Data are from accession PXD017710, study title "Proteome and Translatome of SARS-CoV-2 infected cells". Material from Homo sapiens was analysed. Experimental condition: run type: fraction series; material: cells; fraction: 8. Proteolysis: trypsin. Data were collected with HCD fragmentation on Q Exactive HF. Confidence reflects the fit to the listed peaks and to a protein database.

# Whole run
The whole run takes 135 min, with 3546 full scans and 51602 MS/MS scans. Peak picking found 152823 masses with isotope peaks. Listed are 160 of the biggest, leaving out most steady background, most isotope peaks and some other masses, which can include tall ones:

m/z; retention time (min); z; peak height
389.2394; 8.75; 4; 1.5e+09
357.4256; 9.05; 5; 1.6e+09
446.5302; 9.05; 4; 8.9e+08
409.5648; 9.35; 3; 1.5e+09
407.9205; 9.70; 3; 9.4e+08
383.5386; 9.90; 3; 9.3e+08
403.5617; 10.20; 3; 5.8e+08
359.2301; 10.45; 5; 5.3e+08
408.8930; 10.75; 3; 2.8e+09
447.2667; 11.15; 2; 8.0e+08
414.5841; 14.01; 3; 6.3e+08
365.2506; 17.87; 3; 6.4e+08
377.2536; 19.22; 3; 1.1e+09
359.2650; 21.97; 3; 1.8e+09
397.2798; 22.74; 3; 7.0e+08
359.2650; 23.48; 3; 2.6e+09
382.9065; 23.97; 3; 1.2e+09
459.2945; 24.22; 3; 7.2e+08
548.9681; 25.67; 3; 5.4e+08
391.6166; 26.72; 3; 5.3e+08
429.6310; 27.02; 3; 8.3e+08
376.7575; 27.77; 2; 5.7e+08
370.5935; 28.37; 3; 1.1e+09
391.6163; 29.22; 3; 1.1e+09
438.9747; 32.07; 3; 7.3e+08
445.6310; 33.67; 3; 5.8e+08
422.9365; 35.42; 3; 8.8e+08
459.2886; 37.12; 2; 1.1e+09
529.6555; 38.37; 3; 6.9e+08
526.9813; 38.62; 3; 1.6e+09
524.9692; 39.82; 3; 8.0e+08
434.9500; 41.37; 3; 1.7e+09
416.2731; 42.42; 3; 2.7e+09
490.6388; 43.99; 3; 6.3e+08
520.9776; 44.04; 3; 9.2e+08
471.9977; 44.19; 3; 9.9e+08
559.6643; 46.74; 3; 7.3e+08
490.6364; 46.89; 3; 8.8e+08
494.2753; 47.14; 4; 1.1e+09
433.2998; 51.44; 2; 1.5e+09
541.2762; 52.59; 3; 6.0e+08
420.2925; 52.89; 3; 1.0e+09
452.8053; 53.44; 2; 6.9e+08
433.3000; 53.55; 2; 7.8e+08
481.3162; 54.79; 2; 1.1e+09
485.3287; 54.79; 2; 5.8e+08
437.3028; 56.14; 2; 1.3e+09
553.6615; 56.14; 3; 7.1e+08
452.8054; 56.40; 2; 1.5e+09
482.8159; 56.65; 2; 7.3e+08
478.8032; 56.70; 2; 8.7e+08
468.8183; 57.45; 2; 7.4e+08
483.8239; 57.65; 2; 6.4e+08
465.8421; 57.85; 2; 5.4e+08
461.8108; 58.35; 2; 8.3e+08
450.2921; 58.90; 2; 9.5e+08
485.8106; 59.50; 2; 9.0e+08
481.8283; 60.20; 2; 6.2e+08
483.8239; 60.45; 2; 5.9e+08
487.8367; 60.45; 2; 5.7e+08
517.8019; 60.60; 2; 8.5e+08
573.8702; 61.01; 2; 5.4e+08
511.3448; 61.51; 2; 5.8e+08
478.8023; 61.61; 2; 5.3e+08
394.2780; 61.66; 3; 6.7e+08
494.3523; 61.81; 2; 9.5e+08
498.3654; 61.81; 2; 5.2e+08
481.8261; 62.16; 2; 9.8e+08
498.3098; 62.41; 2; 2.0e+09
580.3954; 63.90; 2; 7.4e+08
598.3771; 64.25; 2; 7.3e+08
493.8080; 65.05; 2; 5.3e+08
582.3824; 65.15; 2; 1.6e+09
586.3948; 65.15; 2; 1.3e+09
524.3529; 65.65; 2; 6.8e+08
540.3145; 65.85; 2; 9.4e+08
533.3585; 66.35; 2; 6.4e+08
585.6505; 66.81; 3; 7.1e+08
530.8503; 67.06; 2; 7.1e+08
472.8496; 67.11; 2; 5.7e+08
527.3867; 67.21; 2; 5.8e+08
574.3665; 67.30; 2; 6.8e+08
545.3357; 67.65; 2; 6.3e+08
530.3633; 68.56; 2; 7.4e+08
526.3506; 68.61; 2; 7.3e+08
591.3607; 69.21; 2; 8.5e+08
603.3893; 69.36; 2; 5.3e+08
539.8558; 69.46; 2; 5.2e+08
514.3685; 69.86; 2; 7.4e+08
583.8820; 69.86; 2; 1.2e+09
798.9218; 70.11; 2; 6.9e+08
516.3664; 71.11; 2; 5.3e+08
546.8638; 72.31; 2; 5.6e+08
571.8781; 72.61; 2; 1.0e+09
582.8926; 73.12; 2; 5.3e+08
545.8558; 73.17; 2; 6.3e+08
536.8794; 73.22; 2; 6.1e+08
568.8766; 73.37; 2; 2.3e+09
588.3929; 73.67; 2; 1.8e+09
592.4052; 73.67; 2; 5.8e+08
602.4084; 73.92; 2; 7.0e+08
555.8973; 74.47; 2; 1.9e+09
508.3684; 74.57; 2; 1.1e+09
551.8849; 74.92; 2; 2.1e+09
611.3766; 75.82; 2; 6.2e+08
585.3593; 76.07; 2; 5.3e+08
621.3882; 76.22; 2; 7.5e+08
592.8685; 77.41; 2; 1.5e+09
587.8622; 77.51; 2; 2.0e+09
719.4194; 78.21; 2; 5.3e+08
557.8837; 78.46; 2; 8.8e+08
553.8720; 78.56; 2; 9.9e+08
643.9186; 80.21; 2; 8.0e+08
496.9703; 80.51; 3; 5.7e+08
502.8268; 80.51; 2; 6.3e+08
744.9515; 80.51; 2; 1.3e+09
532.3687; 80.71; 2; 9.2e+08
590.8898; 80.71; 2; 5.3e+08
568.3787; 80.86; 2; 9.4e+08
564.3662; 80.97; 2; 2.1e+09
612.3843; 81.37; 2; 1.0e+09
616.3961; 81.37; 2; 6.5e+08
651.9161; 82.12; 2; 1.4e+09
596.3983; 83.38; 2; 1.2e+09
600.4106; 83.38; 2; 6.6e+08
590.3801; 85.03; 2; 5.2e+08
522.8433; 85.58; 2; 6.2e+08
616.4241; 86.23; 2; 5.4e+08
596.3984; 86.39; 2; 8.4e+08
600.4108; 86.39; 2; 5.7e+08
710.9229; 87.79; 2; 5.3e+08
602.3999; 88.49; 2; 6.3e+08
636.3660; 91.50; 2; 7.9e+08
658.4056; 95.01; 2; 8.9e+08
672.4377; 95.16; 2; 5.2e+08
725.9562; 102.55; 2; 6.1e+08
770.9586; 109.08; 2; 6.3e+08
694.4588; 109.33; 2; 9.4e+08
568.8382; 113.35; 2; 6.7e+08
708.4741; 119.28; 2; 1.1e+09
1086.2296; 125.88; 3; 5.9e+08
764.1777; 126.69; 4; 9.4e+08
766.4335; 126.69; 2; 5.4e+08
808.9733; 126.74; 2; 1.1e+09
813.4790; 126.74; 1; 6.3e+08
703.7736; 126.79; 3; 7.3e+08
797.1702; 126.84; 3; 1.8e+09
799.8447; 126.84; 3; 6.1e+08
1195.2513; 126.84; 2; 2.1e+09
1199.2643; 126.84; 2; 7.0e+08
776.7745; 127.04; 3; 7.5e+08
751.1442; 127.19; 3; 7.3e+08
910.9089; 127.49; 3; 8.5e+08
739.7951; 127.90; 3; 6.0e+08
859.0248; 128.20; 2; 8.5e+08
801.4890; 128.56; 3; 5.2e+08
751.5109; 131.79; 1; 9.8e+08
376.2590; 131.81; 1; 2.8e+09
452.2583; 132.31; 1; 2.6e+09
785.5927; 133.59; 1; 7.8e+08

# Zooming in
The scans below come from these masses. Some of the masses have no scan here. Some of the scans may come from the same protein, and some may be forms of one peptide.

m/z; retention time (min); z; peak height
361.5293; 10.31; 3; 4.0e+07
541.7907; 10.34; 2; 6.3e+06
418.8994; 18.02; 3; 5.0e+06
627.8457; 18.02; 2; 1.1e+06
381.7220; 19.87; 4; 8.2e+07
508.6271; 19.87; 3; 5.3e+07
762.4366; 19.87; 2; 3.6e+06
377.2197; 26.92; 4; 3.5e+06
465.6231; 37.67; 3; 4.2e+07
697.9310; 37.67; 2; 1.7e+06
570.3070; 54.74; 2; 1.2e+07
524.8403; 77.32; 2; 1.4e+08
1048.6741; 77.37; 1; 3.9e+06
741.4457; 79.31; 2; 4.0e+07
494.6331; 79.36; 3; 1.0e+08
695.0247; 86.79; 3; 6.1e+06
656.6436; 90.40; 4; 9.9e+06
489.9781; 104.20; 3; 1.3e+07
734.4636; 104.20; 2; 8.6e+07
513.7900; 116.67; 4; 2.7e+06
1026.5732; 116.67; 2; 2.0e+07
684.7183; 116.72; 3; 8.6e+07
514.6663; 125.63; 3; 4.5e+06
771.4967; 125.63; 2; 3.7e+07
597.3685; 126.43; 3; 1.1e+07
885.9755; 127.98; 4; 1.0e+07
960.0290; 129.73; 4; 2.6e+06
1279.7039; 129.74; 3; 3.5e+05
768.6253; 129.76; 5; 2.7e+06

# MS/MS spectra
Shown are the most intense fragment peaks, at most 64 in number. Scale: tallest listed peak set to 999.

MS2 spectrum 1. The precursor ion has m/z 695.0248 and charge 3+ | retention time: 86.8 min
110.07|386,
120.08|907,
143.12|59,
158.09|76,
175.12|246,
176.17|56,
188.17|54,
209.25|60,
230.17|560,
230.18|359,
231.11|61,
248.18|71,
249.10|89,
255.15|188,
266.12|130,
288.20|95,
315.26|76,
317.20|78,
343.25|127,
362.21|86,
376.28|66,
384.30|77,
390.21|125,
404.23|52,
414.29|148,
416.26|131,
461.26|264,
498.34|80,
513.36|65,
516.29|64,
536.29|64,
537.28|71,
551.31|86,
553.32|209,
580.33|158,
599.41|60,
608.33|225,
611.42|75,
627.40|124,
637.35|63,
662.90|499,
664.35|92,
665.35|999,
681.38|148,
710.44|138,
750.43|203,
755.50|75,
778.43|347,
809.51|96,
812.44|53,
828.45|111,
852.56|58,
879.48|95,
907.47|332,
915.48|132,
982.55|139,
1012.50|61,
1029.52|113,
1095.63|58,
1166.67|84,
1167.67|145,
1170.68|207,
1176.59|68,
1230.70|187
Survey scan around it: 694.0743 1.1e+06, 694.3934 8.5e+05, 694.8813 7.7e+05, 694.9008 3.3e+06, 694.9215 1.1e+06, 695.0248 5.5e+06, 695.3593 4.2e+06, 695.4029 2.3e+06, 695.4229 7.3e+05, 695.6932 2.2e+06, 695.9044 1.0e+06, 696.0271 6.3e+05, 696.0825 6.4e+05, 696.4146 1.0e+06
What each peak is: 175.12 y1 +R | 288.20 y2 +L | 416.26 y3 +Q | 553.32 y4 +H | 681.38 y5 +Q | 828.45 y6 +F | 915.48 y7 +S | 1029.52 y8 +N | 1176.59 y9 +F | 317.20 b1 +(tmt)-S | 404.23 b2 +S | 461.26 b3 +G | 608.33 b4 +F | 665.35 b5 +G | 778.43 b6 +L | 907.47 b7 +E | 158.09 y1-NH3 | 536.29 y4-NH3 | 664.35 y5-NH3 | 1012.50 y8-NH3 | 580.33 a4 | 637.35 a5 | 750.43 a6 | 879.48 a7 | 266.12 internal QH | 110.07 immonium H | 120.08 immonium F | 230.17 tag ion
Sequences that fit:
1. (tmt)-SSGFGLEFNSFQHQLR [almost certain, 99%]

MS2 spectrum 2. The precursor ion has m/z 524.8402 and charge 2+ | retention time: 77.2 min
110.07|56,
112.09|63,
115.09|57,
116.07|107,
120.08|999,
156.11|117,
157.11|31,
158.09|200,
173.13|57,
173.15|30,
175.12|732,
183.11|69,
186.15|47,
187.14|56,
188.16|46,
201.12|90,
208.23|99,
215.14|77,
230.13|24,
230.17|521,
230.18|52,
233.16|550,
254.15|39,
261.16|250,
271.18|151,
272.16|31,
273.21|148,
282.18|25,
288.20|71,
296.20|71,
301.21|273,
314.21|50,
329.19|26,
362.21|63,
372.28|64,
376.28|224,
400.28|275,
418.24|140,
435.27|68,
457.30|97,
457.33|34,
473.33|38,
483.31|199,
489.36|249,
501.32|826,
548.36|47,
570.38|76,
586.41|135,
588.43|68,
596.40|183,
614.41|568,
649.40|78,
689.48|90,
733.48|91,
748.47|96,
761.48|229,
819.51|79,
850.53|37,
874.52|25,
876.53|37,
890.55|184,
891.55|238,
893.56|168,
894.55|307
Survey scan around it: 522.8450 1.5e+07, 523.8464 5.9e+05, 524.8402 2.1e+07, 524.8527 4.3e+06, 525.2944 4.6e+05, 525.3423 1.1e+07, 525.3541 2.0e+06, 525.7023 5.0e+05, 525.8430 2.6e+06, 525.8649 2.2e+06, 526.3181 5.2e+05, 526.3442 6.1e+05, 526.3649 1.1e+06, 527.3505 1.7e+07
What each peak is: 175.12 y1 +R | 288.20 y2 +I | 435.27 y3 +F | 548.36 y4 +I | 649.40 y5 +T | 748.47 y6 +V | 301.21 b1 +(tmt)-A | 400.28 b2 +V | 501.32 b3 +T | 614.41 b4 +I | 761.48 b5 +F | 157.11 y1-H2O | 158.09 y1-NH3 | 271.18 y2-NH3 | 418.24 y3-NH3 | 483.31 b3-H2O | 596.40 b4-H2O | 273.21 a1 | 372.28 a2 | 473.33 a3 | 586.41 a4 | 733.48 a5 | 173.13 internal VT-CO | 183.11 internal VT-H2O | 187.14 internal TI-CO | 201.12 internal VT | 215.14 internal TI | 233.16 internal IF-CO | 261.16 internal IF | 296.20 internal VTI-H2O | 314.21 internal VTI | 362.21 internal TIF | 112.09 immonium R-NH3 | 120.08 immonium F | 230.17 tag ion
Sequences that fit:
1. (tmt)-AVTIFIR [highly likely, 95%]

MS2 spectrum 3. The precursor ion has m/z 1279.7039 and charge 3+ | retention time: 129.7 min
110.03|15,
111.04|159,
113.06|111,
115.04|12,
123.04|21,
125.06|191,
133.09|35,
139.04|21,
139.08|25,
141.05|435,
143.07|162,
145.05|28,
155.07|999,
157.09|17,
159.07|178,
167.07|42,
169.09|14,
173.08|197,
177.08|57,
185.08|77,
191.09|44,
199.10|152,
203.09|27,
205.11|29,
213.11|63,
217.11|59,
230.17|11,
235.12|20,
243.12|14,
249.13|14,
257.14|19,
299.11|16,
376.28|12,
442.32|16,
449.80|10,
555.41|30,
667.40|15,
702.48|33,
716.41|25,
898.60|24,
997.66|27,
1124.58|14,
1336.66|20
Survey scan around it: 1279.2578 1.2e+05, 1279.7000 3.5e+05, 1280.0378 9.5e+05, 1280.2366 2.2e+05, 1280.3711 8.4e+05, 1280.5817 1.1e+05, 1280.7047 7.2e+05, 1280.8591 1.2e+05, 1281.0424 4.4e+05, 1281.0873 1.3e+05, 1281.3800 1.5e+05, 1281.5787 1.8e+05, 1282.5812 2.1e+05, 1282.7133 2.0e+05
What each peak is: 376.28 y1 +K(tmt) | 667.40 y4 +SGF | 1124.58 y9 | 1336.66 y11 +PD | 442.32 b2 +(tmt)-VL | 555.41 b3 +I | 702.48 b4 +F | 898.60 b6 +PV | 997.66 b7 +V | 230.17 tag ion
Sequences that fit:
1. (tmt)-VLIFPVVQQFTEAFVQALQIPDGPTSDSGFK(tmt) [highly likely, 90%]

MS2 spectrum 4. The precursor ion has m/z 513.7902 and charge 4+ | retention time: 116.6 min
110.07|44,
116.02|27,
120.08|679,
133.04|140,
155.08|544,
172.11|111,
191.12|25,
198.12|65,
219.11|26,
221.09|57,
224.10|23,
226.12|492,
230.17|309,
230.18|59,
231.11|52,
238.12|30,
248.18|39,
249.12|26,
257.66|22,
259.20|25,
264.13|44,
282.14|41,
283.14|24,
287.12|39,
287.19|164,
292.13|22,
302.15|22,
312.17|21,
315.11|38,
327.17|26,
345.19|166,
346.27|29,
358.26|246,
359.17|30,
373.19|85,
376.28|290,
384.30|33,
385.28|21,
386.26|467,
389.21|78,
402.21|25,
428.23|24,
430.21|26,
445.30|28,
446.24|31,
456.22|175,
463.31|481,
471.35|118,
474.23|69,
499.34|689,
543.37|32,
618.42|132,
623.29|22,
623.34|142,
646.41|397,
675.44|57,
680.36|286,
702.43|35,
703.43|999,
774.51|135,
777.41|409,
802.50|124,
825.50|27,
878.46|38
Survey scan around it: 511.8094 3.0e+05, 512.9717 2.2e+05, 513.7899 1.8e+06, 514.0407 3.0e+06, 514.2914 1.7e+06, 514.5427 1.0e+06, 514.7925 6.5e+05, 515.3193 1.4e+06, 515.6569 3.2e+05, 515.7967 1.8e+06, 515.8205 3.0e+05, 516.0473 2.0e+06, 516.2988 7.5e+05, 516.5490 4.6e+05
What each peak is: 376.28 y1 +K(tmt) | 463.31 y2 +S | 623.34 y3 +C(cam) | 312.17 y3²⁺ | 680.36 y4 +G | 777.41 y5 +P | 389.21 y5²⁺ | 878.46 y6 +T | 287.19 b1 +(tmt)-G | 386.26 b2 +V | 499.34 b3 +L | 646.41 b4 +F | 703.43 b5 +G | 802.50 b6 +V | 445.30 y2-H2O | 259.20 a1 | 358.26 a2 | 471.35 a3 | 618.42 a4 | 675.44 a5 | 774.51 a6 | 155.08 internal PG | 191.12 internal AF-CO | 219.11 internal AF | 226.12 internal PGA | 231.11 internal FT-H2O | 249.12 internal FT | 315.11 internal PGC(cam) | 373.19 internal PGAF | 474.23 internal PGAFT | 120.08 immonium F | 133.04 immonium C(cam) | 230.17 tag ion
Sequences that fit:
1. (tmt)-GVLFGVPGAFTPGC(cam)SK(tmt) [almost certain, 99%]

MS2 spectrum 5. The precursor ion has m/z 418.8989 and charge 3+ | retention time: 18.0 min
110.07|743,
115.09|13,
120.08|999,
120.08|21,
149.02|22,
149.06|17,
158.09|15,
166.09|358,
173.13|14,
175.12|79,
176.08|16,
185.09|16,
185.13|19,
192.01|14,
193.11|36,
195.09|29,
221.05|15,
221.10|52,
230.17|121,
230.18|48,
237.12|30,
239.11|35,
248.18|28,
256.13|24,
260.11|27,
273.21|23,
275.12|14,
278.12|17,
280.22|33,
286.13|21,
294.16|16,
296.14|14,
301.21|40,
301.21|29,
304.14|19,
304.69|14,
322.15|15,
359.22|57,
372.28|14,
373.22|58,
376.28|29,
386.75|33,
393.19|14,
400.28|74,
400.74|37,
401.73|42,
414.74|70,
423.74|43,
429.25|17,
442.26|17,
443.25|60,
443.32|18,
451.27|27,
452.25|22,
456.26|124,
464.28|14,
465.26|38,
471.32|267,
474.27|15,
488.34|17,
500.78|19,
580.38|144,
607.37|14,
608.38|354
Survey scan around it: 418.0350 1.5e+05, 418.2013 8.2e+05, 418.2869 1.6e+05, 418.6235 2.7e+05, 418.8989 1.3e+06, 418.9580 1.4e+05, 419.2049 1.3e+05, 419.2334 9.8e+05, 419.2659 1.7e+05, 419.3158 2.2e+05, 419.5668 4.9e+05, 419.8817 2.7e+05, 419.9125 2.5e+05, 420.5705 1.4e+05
What each peak is: 166.09 y1 +F | 237.12 y2 +A | 301.21 b1 +(tmt)-A | 400.28 b2 +V | 471.32 b3 +A | 608.38 b4 +H | 304.69 b4²⁺ | 373.22 b5²⁺ +H | 423.74 b6²⁺ +T | 474.27 b7²⁺ +T | 414.74 b6-H2O²⁺ | 465.26 b7-H2O²⁺ | 500.78 b8-H2O²⁺ | 273.21 a1 | 372.28 a2 | 443.32 a3 | 580.38 a4 | 221.10 internal HT-H2O | 239.11 internal HT | 275.12 internal HH | 110.07 immonium H | 120.08 immonium F | 230.17 tag ion
Sequences that fit:
1. (tmt)-AVAHHTTAAF [almost certain, 99%]

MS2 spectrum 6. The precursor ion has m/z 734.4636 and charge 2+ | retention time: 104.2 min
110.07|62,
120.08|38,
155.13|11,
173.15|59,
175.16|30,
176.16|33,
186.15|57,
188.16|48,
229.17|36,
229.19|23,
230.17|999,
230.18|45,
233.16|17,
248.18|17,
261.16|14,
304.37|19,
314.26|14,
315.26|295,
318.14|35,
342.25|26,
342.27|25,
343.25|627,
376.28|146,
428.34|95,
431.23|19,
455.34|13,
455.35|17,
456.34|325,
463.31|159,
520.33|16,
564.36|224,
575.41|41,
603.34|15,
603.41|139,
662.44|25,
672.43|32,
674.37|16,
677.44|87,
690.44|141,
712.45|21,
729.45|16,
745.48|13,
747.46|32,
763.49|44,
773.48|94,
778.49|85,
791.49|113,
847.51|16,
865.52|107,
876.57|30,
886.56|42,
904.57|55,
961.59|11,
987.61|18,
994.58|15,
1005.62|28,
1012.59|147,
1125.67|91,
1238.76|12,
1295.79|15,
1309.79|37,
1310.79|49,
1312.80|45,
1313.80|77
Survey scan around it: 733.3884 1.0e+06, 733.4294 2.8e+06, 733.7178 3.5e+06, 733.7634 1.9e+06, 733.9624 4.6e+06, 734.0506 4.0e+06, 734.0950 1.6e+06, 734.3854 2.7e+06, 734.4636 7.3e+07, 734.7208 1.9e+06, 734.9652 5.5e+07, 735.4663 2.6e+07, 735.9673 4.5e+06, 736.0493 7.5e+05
What each peak is: 376.28 y1 +K(tmt) | 463.31 y2 +S | 564.36 y3 +T | 677.44 y4 +I | 778.49 y5 +T | 865.52 y6 +S | 1012.59 y7 +F | 1125.67 y8 +I | 343.25 b1 +(tmt)-L | 456.34 b2 +I | 603.41 b3 +F | 690.44 b4 +S | 791.49 b5 +T | 904.57 b6 +I | 1005.62 b7 +T | 847.51 y6-H2O | 994.58 y7-H2O | 672.43 b4-H2O | 773.48 b5-H2O | 886.56 b6-H2O | 987.61 b7-H2O | 315.26 a1 | 428.34 a2 | 575.41 a3 | 662.44 a4 | 763.49 a5 | 876.57 a6 | 233.16 internal IF-CO | 261.16 internal IF | 120.08 immonium F | 230.17 tag ion
Sequences that fit:
1. (tmt)-LIFSTITSK(tmt) [almost certain, 99%]

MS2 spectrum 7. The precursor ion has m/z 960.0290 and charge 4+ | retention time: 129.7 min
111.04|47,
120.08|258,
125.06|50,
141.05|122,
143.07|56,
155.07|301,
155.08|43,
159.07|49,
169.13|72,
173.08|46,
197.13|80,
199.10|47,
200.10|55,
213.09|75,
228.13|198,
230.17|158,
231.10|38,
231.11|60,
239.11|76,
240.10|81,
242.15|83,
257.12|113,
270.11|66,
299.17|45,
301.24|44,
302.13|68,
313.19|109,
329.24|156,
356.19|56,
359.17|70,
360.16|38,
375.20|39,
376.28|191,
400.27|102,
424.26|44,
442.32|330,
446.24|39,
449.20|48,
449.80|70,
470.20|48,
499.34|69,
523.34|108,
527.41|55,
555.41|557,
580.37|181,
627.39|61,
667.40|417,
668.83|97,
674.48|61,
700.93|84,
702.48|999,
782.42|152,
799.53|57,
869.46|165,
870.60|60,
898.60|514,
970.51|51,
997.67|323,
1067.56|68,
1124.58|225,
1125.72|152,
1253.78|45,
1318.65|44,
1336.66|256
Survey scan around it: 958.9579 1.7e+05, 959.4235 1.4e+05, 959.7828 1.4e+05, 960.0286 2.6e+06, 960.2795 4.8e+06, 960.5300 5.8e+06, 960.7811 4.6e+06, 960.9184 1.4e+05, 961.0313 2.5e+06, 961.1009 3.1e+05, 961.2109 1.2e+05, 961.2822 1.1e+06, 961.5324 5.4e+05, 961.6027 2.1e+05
The same neutral mass as scan 3, in a different charge state and at about the same time. The peaks in common include that scan's b3, b4, b6, b7, y1, y4, y9 and y11.
What each peak is: 376.28 y1 +K(tmt) | 523.34 y2 +F | 580.37 y3 +G | 667.40 y4 +S | 782.42 y5 +D | 869.46 y6 +S | 970.51 y7 +T | 1067.56 y8 +P | 1124.58 y9 +G | 1336.66 y11 +PD | 668.83 y11²⁺ | 329.24 b1 +(tmt)-V | 442.32 b2 +L | 555.41 b3 +I | 702.48 b4 +F | 799.53 b5 +P | 898.60 b6 +V | 997.67 b7 +V | 1125.72 b8 +Q | 1253.78 b9 +Q | 1318.65 y11-H2O | 301.24 a1 | 527.41 a3 | 674.48 a4 | 870.60 a6 | 155.08 internal GP | 169.13 internal PV-CO | 197.13 internal PV | 200.10 internal QA | 213.09 internal PD | 228.13 internal VQ | 231.10 internal TE | 242.15 internal LQ | 257.12 internal QQ | 270.11 internal PDG | 299.17 internal VQA | 302.13 internal TEA | 313.19 internal QAL | 356.19 internal VQQ | 375.20 internal FVQ | 424.26 internal PVVQ | 446.24 internal AFVQ | 449.20 internal FTEA | 120.08 immonium F | 230.17 tag ion
Sequences that fit:
1. (tmt)-VLIFPVVQQFTEAFVQALQIPDGPTSDSGFK(tmt) [almost certain, 99%]

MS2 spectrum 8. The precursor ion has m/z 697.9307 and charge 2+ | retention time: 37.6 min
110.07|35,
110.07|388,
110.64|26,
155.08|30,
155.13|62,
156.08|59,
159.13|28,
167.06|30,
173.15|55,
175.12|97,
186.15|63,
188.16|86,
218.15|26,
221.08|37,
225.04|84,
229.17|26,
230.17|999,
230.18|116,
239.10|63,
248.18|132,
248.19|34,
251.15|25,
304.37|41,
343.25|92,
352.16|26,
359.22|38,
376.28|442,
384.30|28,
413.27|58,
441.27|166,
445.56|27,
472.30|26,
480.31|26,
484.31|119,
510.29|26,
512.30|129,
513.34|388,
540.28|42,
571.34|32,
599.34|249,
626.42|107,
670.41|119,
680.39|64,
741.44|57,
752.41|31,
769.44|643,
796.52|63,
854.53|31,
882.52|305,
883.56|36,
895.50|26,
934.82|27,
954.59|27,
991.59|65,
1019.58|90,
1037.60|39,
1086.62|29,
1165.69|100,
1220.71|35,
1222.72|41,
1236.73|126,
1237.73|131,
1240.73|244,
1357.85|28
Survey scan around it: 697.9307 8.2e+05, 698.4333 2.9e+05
What each peak is: 376.28 y1 +K(tmt) | 513.34 y2 +H | 626.42 y3 +L | 796.52 y5 +VA | 883.56 y6 +S | 954.59 y7 +A | 441.27 b2 +(tmt)-PN | 512.30 b3 +A | 599.34 b4 +S | 769.44 b6 +VA | 882.52 b7 +L | 1019.58 b8 +H | 510.29 b8²⁺ | 680.39 b5-H2O | 752.41 b6-NH3 | 413.27 a2 | 484.31 a3 | 571.34 a4 | 741.44 a6 | 854.53 a7 | 991.59 a8 | 251.15 internal LH | 110.07 immonium H | 230.17 tag ion
Sequences that fit:
1. (tmt)-PNASVALHK(tmt) [almost certain, 99%]

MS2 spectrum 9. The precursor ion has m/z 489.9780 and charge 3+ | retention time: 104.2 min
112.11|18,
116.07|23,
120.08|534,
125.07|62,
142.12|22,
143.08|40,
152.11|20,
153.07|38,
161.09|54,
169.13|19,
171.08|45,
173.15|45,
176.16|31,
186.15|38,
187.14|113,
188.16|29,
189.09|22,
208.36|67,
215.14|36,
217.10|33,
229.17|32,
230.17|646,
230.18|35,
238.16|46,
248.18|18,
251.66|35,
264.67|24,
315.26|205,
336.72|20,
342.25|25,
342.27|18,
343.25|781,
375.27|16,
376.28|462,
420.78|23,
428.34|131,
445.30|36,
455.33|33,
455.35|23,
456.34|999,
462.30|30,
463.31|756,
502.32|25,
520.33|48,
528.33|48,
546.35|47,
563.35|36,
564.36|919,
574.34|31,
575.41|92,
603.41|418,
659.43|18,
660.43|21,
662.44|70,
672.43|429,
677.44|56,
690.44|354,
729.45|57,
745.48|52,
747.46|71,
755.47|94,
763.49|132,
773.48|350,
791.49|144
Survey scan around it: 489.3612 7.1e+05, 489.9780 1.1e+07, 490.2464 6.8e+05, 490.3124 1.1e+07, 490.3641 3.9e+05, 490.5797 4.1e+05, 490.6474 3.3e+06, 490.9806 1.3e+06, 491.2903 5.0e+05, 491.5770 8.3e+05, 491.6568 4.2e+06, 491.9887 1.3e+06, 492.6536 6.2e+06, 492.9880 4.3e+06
Same neutral mass as scan 6, at another charge and at about the same time. The peaks in common include that scan's b2, b3, b4, b5, y1, y2, y3 and y4.
What each peak is: 376.28 y1 +K(tmt) | 463.31 y2 +S | 564.36 y3 +T | 677.44 y4 +I | 343.25 b1 +(tmt)-L | 456.34 b2 +I | 603.41 b3 +F | 690.44 b4 +S | 791.49 b5 +T | 445.30 y2-H2O | 546.35 y3-H2O | 659.43 y4-H2O | 672.43 b4-H2O | 773.48 b5-H2O | 315.26 a1 | 428.34 a2 | 575.41 a3 | 662.44 a4 | 763.49 a5 | 161.09 internal ST-CO | 171.08 internal ST-H2O | 187.14 internal TI-CO | 189.09 internal ST | 215.14 internal TI | 120.08 immonium F | 230.17 tag ion
Sequences that fit:
1. (tmt)-LIFSTITSK(tmt) [almost certain, 99%]

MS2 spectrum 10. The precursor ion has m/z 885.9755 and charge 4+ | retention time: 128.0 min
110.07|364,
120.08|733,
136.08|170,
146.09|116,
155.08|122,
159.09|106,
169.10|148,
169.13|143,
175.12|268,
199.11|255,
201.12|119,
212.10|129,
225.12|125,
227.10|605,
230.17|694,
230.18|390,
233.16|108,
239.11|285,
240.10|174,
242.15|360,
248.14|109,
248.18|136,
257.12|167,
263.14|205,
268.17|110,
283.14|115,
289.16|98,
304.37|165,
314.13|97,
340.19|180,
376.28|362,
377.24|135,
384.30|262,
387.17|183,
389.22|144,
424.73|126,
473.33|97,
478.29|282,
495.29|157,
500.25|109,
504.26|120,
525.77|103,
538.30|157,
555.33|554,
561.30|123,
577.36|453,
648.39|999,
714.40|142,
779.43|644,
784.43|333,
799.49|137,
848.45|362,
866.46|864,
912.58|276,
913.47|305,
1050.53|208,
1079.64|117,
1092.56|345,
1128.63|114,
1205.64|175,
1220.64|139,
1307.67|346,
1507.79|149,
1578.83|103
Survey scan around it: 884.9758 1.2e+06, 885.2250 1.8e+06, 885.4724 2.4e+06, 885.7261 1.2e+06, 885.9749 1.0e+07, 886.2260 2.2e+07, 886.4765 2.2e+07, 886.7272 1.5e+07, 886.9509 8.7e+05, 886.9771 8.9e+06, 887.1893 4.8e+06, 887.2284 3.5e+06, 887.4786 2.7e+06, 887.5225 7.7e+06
What each peak is: 175.12 y1 +R | 555.33 y5 | 784.43 y7 +TQ | 913.47 y8 +E | 1050.53 y9 +H | 525.77 y9²⁺ | 1220.64 y11 +GL | 1307.67 y12 +S | 1507.79 y14 +TV | 1578.83 y15 +A | 377.24 b1 +(tmt)-F | 478.29 b2 +T | 577.36 b3 +V | 648.39 b4 +A | 779.43 b5 +M | 866.46 b6 +S | 1092.56 b8 +PE | 1205.64 b9 +L | 538.30 y5-NH3 | 848.45 b6-H2O | 199.11 internal PE-CO | 201.12 internal TV | 227.10 internal PE | 242.15 internal IQ | 257.12 internal QQ | 314.13 internal SPE | 340.19 internal PEL | 387.17 internal AMSP | 389.22 internal QFL | 110.07 immonium H | 120.08 immonium F | 230.17 tag ion
Sequences that fit:
1. (tmt)-FTVAMSPELIQQFLQATVSGLHETQPPSVR [almost certain, 99%]

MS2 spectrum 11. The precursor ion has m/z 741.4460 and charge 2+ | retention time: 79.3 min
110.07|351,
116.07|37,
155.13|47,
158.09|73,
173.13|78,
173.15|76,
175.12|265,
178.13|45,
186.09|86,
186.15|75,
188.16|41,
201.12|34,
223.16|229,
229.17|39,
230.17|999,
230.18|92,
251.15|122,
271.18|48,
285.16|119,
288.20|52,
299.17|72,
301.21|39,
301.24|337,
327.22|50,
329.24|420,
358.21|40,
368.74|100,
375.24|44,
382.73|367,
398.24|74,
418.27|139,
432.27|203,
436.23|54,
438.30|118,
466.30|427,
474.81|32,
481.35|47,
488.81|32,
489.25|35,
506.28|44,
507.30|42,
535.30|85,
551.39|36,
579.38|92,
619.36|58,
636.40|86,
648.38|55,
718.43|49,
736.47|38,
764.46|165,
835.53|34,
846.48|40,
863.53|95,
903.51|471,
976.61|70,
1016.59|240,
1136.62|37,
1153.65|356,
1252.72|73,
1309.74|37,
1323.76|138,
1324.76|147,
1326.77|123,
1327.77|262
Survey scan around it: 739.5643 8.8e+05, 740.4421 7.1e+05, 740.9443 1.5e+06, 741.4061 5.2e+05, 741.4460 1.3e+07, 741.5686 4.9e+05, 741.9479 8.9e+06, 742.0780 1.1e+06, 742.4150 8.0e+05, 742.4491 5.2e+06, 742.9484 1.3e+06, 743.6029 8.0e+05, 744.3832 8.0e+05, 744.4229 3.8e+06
What each peak is: 175.12 y1 +R | 288.20 y2 +I | 375.24 y3 +S | 506.28 y4 +M | 619.36 y5 +I | 718.43 y6 +V | 846.48 y7 +Q | 903.51 y8 +G | 1016.59 y9 +I | 1153.65 y10 +H | 329.24 b1 +(tmt)-V | 466.30 b2 +H | 579.38 b3 +I | 636.40 b4 +G | 764.46 b5 +Q | 382.73 b5²⁺ | 863.53 b6 +V | 432.27 b6²⁺ | 976.61 b7 +I | 488.81 b7²⁺ | 158.09 y1-NH3 | 271.18 y2-NH3 | 358.21 y3-NH3 | 489.25 y4-NH3 | 1136.62 y10-NH3 | 301.24 a1 | 438.30 a2 | 551.39 a3 | 736.47 a5 | 835.53 a6 | 173.13 internal SI-CO | 186.09 internal GQ | 201.12 internal SI | 223.16 internal HI-CO | 251.15 internal HI | 285.16 internal GQV | 299.17 internal IGQ | 398.24 internal IGQV | 436.23 internal HIGQ | 110.07 immonium H | 230.17 tag ion
Sequences that fit:
1. (tmt)-VHIGQVIMSIR [almost certain, 99%]

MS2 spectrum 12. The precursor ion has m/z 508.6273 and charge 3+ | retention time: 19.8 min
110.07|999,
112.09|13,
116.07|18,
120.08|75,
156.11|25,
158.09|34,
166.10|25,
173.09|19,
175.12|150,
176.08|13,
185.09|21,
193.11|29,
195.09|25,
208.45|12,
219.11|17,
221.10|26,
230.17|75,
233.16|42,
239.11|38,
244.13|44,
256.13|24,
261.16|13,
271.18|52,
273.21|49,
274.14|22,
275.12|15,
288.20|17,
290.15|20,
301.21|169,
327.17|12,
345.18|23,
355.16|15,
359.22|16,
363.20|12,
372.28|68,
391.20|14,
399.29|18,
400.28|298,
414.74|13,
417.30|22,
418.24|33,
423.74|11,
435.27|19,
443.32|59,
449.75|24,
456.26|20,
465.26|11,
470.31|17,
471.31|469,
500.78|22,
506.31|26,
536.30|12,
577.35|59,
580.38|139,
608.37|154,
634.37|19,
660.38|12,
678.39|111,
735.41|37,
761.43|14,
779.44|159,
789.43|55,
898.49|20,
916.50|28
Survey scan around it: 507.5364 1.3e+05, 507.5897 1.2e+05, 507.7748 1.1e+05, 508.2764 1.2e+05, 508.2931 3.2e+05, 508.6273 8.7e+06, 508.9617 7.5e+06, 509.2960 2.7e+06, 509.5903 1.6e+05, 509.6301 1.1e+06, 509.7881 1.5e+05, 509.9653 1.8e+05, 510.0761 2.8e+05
Relative to scan 5, the neutral mass is about 269.19 Da heavier. The peaks in common include scan 5's b1, b2, b3, b4 and b6²⁺. Shifted by that mass: scan 5's y1 to 435.27 (y3 here), y2 to 506.31 (y4 here).
What each peak is: 175.12 y1 +R | 288.20 y2 +I | 435.27 y3 +F | 506.31 y4 +A | 577.35 y5 +A | 678.39 y6 +T | 779.44 y7 +T | 916.50 y8 +H | 301.21 b1 +(tmt)-A | 400.28 b2 +V | 471.31 b3 +A | 608.37 b4 +H | 423.74 b6²⁺ +HT | 158.09 y1-NH3 | 271.18 y2-NH3 | 418.24 y3-NH3 | 660.38 y6-H2O | 761.43 y7-H2O | 898.49 y8-H2O | 449.75 y8-H2O²⁺ | 414.74 b6-H2O²⁺ | 465.26 b7-H2O²⁺ | 500.78 b8-H2O²⁺ | 536.30 b9-H2O²⁺ | 273.21 a1 | 372.28 a2 | 443.32 a3 | 580.38 a4 | 173.09 internal TA | 219.11 internal AF | 221.10 internal HT-H2O | 233.16 internal FI-CO | 239.11 internal HT | 244.13 internal TAA | 256.13 internal TTA-H2O | 261.16 internal FI | 274.14 internal TTA | 275.12 internal HH | 290.15 internal AAF | 345.18 internal TTAA | 391.20 internal TAAF | 110.07 immonium H | 112.09 immonium R-NH3 | 120.08 immonium F | 230.17 tag ion
Sequences that fit:
1. (tmt)-AVAHHTTAAFIR [almost certain, 99%]

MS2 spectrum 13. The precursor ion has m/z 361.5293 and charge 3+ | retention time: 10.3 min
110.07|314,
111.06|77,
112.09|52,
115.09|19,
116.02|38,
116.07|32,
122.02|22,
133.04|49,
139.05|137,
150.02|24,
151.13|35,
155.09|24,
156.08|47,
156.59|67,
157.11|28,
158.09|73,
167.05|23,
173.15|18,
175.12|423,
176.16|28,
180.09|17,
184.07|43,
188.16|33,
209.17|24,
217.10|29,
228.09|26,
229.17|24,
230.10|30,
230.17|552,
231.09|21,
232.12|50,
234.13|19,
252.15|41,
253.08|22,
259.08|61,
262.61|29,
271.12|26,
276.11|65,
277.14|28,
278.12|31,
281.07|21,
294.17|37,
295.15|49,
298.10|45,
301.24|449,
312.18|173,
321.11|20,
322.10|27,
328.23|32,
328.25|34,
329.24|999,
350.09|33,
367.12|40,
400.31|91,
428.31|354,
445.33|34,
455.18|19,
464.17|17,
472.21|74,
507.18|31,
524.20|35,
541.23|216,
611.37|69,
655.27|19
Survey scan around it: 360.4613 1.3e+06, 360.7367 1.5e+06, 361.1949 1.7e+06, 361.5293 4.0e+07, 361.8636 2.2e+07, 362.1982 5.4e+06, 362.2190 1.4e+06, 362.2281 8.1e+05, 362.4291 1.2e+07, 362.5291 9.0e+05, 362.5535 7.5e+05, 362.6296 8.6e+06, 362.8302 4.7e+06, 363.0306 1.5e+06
What each peak is: 175.12 y1 +R | 312.18 y2 +H | 156.59 y2²⁺ | 472.21 y3 +C(cam) | 541.23 y4 +S(-h2o) | 271.12 y4²⁺ | 655.27 y5 +N | 329.24 b1 +(tmt)-V | 428.31 b2 +V | 611.37 b4 +NS(-h2o) | 157.11 y1-H2O | 158.09 y1-NH3 | 294.17 y2-H2O | 295.15 y2-NH3 | 455.18 y3-NH3 | 228.09 y3-NH3²⁺ | 524.20 y4-NH3 | 262.61 y4-NH3²⁺ | 301.24 a1 | 400.31 a2 | 156.08 internal NS(-h2o)-CO | 184.07 internal NS(-h2o) | 298.10 internal C(cam)H | 367.12 internal S(-h2o)C(cam)H | 110.07 immonium H | 112.09 immonium R-NH3 | 133.04 immonium C(cam) | 230.17 tag ion
Sequences that fit:
1. (tmt)-VVNS(-h2o)C(cam)HR [highly likely, 90%]

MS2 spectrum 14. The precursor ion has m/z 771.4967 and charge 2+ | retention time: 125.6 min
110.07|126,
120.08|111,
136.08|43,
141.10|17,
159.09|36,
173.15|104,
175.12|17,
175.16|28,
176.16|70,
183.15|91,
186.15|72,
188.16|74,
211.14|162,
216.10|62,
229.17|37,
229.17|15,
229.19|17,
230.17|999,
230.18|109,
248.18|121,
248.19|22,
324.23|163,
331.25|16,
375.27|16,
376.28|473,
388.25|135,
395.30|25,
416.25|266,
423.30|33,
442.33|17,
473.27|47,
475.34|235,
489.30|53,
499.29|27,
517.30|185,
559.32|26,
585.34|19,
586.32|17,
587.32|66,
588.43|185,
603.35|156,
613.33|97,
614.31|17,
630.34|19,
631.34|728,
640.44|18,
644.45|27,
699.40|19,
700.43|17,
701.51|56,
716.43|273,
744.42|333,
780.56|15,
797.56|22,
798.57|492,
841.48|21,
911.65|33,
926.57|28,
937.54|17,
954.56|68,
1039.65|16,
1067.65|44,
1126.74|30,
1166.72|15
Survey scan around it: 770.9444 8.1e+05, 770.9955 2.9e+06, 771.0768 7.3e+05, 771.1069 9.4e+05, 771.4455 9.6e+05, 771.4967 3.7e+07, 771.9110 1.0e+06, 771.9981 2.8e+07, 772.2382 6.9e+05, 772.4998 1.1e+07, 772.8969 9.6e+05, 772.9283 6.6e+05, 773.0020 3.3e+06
What each peak is: 376.28 y1 +K(tmt) | 475.34 y2 +V | 588.43 y3 +L | 701.51 y4 +L | 798.57 y5 +P | 911.65 y6 +I | 1126.74 y8 +TN | 416.25 b1 +(tmt)-W | 517.30 b2 +T | 631.34 b3 +N | 744.42 b4 +I | 841.48 b5 +P | 954.56 b6 +L | 1067.65 b7 +L | 1166.72 b8 +V | 499.29 b2-H2O | 613.33 b3-H2O | 614.31 b3-NH3 | 937.54 b6-NH3 | 388.25 a1 | 489.30 a2 | 603.35 a3 | 716.43 a4 | 926.57 a6 | 1039.65 a7 | 183.15 internal IP-CO | 211.14 internal IP | 216.10 internal TN | 324.23 internal IPL | 423.30 internal PLLV | 159.09 immonium W | 230.17 tag ion
Sequences that fit:
1. (tmt)-WTNIPLLVK(tmt) [almost certain, 99%]

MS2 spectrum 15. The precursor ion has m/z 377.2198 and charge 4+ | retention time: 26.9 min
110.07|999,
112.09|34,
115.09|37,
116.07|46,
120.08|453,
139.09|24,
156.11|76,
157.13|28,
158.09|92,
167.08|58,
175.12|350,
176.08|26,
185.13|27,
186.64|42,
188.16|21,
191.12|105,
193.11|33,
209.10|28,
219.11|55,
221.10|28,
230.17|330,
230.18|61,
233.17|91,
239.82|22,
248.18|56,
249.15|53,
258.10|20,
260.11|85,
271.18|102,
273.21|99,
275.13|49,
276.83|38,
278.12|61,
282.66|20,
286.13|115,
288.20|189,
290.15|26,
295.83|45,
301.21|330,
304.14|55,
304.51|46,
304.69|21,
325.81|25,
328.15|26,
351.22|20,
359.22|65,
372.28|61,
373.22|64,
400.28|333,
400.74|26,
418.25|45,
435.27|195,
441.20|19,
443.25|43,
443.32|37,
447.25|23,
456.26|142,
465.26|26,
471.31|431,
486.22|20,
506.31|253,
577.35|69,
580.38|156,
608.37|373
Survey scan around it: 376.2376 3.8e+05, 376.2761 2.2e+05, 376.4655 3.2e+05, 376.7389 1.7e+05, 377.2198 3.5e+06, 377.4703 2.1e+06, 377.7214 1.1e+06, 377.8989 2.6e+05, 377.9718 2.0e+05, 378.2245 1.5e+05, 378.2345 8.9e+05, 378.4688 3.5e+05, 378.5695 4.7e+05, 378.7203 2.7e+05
What each peak is: 175.12 y1 +R | 288.20 y2 +I | 435.27 y3 +F | 506.31 y4 +A | 577.35 y5 +A | 301.21 b1 +(tmt)-A | 400.28 b2 +V | 471.31 b3 +A | 608.37 b4 +H | 304.69 b4²⁺ | 373.22 b5²⁺ +H | 249.15 b5³⁺ | 465.26 b7²⁺ +TT(-h2o) | 158.09 y1-NH3 | 271.18 y2-NH3 | 418.25 y3-NH3 | 456.26 b7-H2O²⁺ | 273.21 a1 | 372.28 a2 | 443.32 a3 | 580.38 a4 | 191.12 internal AF-CO | 209.10 internal AH | 219.11 internal AF | 275.13 internal HH | 290.15 internal AAF | 110.07 immonium H | 112.09 immonium R-NH3 | 120.08 immonium F | 230.17 tag ion
Sequences that fit:
1. (tmt)-AVAHHTT(-h2o)AAFIR [about even, 45%]
2. (tmt)-AVAHHT(-h2o)TAAFIR [about even, 45%]

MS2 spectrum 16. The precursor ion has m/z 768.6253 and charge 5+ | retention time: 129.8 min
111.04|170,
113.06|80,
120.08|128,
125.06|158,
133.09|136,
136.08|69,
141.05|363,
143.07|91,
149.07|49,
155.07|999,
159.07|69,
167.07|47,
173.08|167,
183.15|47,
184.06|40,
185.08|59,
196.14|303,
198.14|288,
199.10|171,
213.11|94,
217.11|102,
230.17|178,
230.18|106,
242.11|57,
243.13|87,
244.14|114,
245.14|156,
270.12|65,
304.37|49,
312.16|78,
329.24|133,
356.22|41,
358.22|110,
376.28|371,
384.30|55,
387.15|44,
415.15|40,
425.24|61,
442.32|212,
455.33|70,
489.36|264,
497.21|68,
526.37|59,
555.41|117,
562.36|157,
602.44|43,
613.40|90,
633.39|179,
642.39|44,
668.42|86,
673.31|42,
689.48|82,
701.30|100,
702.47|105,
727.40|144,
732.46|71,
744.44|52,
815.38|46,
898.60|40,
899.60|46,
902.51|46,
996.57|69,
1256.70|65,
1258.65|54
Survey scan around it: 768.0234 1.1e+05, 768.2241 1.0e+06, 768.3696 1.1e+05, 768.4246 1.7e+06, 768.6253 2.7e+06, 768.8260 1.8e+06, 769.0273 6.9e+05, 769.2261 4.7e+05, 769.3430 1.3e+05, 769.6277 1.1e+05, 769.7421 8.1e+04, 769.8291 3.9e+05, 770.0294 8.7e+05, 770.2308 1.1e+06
What each peak is: 376.28 y1 +K(tmt) | 329.24 b1 +(tmt)-V | 442.32 b2 +L | 555.41 b3 +I | 702.47 b4 +F | 898.60 b6 +PV | 562.36 y3-H2O | 120.08 immonium F | 230.17 tag ion | 899.60 b6 M+1
Sequences that fit:
1. (tmt)-VLIFPVVQQFTEAFVQALQIPDGPTSDSGFK(tmt) via the M+2 peak [about even, 60%]

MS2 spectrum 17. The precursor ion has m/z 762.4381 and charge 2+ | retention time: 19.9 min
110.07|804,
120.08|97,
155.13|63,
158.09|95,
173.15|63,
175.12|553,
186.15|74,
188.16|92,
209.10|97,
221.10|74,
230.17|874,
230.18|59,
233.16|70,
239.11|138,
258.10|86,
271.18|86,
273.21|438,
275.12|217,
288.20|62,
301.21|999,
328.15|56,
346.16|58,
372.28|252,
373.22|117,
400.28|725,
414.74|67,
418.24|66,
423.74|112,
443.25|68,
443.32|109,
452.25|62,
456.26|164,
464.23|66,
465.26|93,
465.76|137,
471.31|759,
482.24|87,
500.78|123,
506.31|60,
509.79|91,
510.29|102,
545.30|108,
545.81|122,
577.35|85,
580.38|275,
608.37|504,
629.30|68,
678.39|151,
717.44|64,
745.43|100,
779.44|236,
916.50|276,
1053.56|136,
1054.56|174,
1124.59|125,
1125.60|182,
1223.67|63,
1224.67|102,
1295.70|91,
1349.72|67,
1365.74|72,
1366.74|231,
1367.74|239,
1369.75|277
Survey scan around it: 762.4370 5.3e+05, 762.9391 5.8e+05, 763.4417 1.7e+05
The same neutral mass as scan 12, at another charge and at about the same time. The peaks in common include that scan's b6²⁺, y1, y2, y4, y5, y6, y7 and y8.
What each peak is: 175.12 y1 +R | 288.20 y2 +I | 506.31 y4 +AF | 577.35 y5 +A | 678.39 y6 +T | 779.44 y7 +T | 916.50 y8 +H | 1053.56 y9 +H | 1124.59 y10 +A | 1223.67 y11 +V | 301.21 b1 +(tmt)-A | 400.28 b2 +V | 471.31 b3 +A | 608.37 b4 +H | 745.43 b5 +H | 423.74 b6²⁺ +T | 509.79 b8²⁺ +TA | 545.30 b9²⁺ +A | 158.09 y1-NH3 | 271.18 y2-NH3 | 418.24 y3-NH3 | 414.74 b6-H2O²⁺ | 465.26 b7-H2O²⁺ | 500.78 b8-H2O²⁺ | 273.21 a1 | 372.28 a2 | 443.32 a3 | 580.38 a4 | 717.44 a5 | 209.10 internal AH | 221.10 internal HT-H2O | 239.11 internal HT | 275.12 internal HH | 346.16 internal AHH | 110.07 immonium H | 120.08 immonium F | 230.17 tag ion | 510.29 b8²⁺ M+1 | 545.81 b9²⁺ M+1 | 1054.56 y9 M+1
Sequences that fit:
1. (tmt)-AVAHHTTAAFIR [almost certain, 99%]

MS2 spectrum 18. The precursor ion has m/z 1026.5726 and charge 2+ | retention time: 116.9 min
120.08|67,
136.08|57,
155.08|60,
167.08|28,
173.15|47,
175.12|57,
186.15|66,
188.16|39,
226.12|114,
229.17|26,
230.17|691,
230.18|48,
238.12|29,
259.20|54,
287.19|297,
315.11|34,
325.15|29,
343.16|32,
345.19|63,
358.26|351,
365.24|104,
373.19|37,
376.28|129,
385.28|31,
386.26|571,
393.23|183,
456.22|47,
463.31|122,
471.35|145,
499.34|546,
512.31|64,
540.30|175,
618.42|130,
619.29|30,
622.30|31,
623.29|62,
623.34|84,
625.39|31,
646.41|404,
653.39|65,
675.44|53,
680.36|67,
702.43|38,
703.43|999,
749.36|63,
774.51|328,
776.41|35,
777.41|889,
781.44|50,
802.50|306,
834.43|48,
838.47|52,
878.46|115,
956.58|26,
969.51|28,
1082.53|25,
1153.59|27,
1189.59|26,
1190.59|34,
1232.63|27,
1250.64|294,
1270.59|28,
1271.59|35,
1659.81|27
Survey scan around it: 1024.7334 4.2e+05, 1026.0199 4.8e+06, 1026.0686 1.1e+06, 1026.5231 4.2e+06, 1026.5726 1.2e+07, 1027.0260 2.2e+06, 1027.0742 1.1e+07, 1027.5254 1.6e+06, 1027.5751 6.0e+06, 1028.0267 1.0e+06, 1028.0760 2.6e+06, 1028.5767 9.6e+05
The same neutral mass as scan 4, at another charge and at about the same time. Shared peaks include scan 4's b5, b6, y1, y2, y3, y4, y5 and y6.
What each peak is: 376.28 y1 +K(tmt) | 463.31 y2 +S | 623.34 y3 +C(cam) | 680.36 y4 +G | 777.41 y5 +P | 878.46 y6 +T | 1153.59 y9 +GAF | 1250.64 y10 +P | 287.19 b1 +(tmt)-G | 386.26 b2 +V | 499.34 b3 +L | 646.41 b4 +F | 703.43 b5 +G | 802.50 b6 +V | 956.58 b8 +PG | 1232.63 y10-H2O | 259.20 a1 | 358.26 a2 | 471.35 a3 | 618.42 a4 | 675.44 a5 | 774.51 a6 | 155.08 internal PG | 226.12 internal PGA | 315.11 internal PGC(cam) | 373.19 internal PGAF | 120.08 immonium F | 230.17 tag ion
Sequences that fit:
1. (tmt)-GVLFGVPGAFTPGC(cam)SK(tmt) [almost certain, 99%]
Probable co-eluting peptide: (tmt)-YFLQGMGYIPSASMTR (2+, m/z 1026.02): 175.12 y1 | 540.30 b2 | 653.39 b3 | 749.36 y7 | 781.44 b4 | 838.47 b5 | 969.51 b6 | 1082.53 y10 | 1189.59 b8 | 1270.59 y12

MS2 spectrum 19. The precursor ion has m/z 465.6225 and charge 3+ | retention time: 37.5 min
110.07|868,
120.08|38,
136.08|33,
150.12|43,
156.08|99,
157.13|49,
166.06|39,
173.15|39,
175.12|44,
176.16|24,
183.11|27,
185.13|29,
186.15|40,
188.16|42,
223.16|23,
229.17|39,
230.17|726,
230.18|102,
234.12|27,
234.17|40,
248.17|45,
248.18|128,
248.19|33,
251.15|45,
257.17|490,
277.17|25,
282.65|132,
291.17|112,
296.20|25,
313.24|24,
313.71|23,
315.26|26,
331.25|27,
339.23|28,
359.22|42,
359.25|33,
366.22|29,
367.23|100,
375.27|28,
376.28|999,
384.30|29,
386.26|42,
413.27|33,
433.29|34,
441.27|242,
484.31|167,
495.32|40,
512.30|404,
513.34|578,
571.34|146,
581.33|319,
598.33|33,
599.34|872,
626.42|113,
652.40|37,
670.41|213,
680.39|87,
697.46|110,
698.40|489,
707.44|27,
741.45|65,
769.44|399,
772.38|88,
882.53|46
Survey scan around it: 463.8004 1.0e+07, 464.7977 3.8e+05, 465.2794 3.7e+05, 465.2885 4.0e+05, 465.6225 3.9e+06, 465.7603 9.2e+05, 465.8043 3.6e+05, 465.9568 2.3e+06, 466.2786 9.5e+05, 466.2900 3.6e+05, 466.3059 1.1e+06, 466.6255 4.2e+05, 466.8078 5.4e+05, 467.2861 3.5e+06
The same neutral mass as scan 8, at another charge and at about the same time. Recurring here: that scan's b2, b3, b4, b6, b7, y1, y2 and y3.
What each peak is: 376.28 y1 +K(tmt) | 513.34 y2 +H | 257.17 y2²⁺ | 626.42 y3 +L | 313.71 y3²⁺ | 697.46 y4 +A | 441.27 b2 +(tmt)-PN | 512.30 b3 +A | 599.34 b4 +S | 698.40 b5 +V | 769.44 b6 +A | 882.53 b7 +L | 359.25 y1-NH3 | 495.32 y2-H2O | 581.33 b4-H2O | 680.39 b5-H2O | 413.27 a2 | 484.31 a3 | 571.34 a4 | 670.41 a5 | 741.45 a6 | 157.13 internal AL-CO | 185.13 internal AL | 223.16 internal LH-CO | 251.15 internal LH | 110.07 immonium H | 230.17 tag ion
Sequences that fit:
1. (tmt)-PNASVALHK(tmt) [almost certain, 99%]

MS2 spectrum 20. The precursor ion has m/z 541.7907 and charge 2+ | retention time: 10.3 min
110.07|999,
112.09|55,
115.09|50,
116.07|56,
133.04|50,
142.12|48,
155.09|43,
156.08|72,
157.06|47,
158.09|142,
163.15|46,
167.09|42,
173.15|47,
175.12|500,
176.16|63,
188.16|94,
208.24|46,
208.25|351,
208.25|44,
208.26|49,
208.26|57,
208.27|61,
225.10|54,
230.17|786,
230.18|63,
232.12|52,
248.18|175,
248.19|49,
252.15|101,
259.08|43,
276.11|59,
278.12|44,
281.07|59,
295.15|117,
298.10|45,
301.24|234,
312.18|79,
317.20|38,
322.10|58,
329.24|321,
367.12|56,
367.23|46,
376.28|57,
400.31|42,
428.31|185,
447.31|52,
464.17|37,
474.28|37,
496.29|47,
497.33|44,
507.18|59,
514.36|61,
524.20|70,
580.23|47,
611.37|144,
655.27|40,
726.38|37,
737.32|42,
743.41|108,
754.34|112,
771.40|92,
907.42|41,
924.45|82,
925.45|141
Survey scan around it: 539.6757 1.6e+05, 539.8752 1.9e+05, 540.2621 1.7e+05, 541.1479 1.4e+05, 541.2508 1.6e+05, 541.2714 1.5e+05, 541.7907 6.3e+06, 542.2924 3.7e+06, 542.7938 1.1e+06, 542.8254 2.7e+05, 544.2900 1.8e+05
The same neutral mass as scan 13, at another charge and at about the same time. Recurring here: that scan's b1, b2, b4, y1, y2 and y5.
What each peak is: 175.12 y1 +R | 312.18 y2 +H | 655.27 y5 +NS(-h2o)C(cam) | 754.34 y6 +V | 329.24 b1 +(tmt)-V | 428.31 b2 +V | 611.37 b4 +NS(-h2o) | 771.40 b5 +C(cam) | 158.09 y1-NH3 | 295.15 y2-NH3 | 524.20 y4-NH3 | 737.32 y6-NH3 | 301.24 a1 | 400.31 a2 | 514.36 a3 | 743.41 a5 | 298.10 internal C(cam)H | 367.12 internal S(-h2o)C(cam)H | 110.07 immonium H | 112.09 immonium R-NH3 | 133.04 immonium C(cam) | 230.17 tag ion
Sequences that fit:
1. (tmt)-VVNS(-h2o)C(cam)HR [highly likely, 90%]

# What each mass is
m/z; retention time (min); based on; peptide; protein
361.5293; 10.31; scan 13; (tmt)-VVNS(-h2o)C(cam)HR; CCT5
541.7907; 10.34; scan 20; (tmt)-VVNS(-h2o)C(cam)HR; CCT5
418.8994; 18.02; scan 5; (tmt)-AVAHHTTAAF; PSMC4
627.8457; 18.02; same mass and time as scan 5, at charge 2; (tmt)-AVAHHTTAAF; PSMC4
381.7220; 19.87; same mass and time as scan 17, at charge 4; (tmt)-AVAHHTTAAFIR; PSMC4
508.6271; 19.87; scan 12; (tmt)-AVAHHTTAAFIR; PSMC4
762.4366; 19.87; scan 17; (tmt)-AVAHHTTAAFIR; PSMC4
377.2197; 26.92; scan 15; (tmt)-AVAHHTT(-h2o)AAFIR (site uncertain); PSMC4
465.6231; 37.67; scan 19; (tmt)-PNASVALHK(tmt); PSMC4
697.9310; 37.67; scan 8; (tmt)-PNASVALHK(tmt); PSMC4
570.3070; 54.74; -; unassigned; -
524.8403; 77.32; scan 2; (tmt)-AVTIFIR; CCT5 (or a close relative)
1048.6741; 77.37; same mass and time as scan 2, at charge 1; (tmt)-AVTIFIR; CCT5 (or a close relative)
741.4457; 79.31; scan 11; (tmt)-VHIGQVIMSIR; RPL10L (or a close relative)
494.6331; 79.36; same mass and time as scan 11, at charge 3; (tmt)-VHIGQVIMSIR; RPL10L (or a close relative)
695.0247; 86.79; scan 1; (tmt)-SSGFGLEFNSFQHQLR; TRIP4
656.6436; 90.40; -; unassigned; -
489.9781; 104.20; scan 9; (tmt)-LIFSTITSK(tmt); PSMC4
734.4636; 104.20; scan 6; (tmt)-LIFSTITSK(tmt); PSMC4
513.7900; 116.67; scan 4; (tmt)-GVLFGVPGAFTPGC(cam)SK(tmt); PRDX5
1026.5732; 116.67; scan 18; (tmt)-GVLFGVPGAFTPGC(cam)SK(tmt); PRDX5
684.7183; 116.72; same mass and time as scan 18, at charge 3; (tmt)-GVLFGVPGAFTPGC(cam)SK(tmt); PRDX5
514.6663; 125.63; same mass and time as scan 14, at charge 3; (tmt)-WTNIPLLVK(tmt); IPO9
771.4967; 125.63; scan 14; (tmt)-WTNIPLLVK(tmt); IPO9
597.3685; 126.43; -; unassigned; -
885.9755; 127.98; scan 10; (tmt)-FTVAMSPELIQQFLQATVSGLHETQPPSVR; IPO9
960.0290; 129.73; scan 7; (tmt)-VLIFPVVQQFTEAFVQALQIPDGPTSDSGFK(tmt); IPO9
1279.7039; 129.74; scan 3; (tmt)-VLIFPVVQQFTEAFVQALQIPDGPTSDSGFK(tmt); IPO9
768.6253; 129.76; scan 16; (tmt)-VLIFPVVQQFTEAFVQALQIPDGPTSDSGFK(tmt) via the M+2 peak (uncertain); IPO9, if the peptide is right

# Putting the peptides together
- Scans 2, 13 and 20: 2 peptides of T-complex protein 1 subunit epsilon (CCT5, P48643). These scans cover residues 177-183 and 382-388 of its 541 residues. 1 of the peptides could also come from a close relative.
- Scans 3, 7, 10 and 14: 3 peptides of Importin-9 (IPO9, Q96P70). These scans cover residues 235-265, 505-534 and 908-916 of its 1041 residues. Scan 16 may belong here too.
- Scans 5, 6, 8, 9, 12, 15, 17 and 19: 4 peptides of 26S proteasome regulatory subunit 6B (PSMC4, P43686). These scans cover residues 126-134, 218-229 and 343-351 of its 418 residues.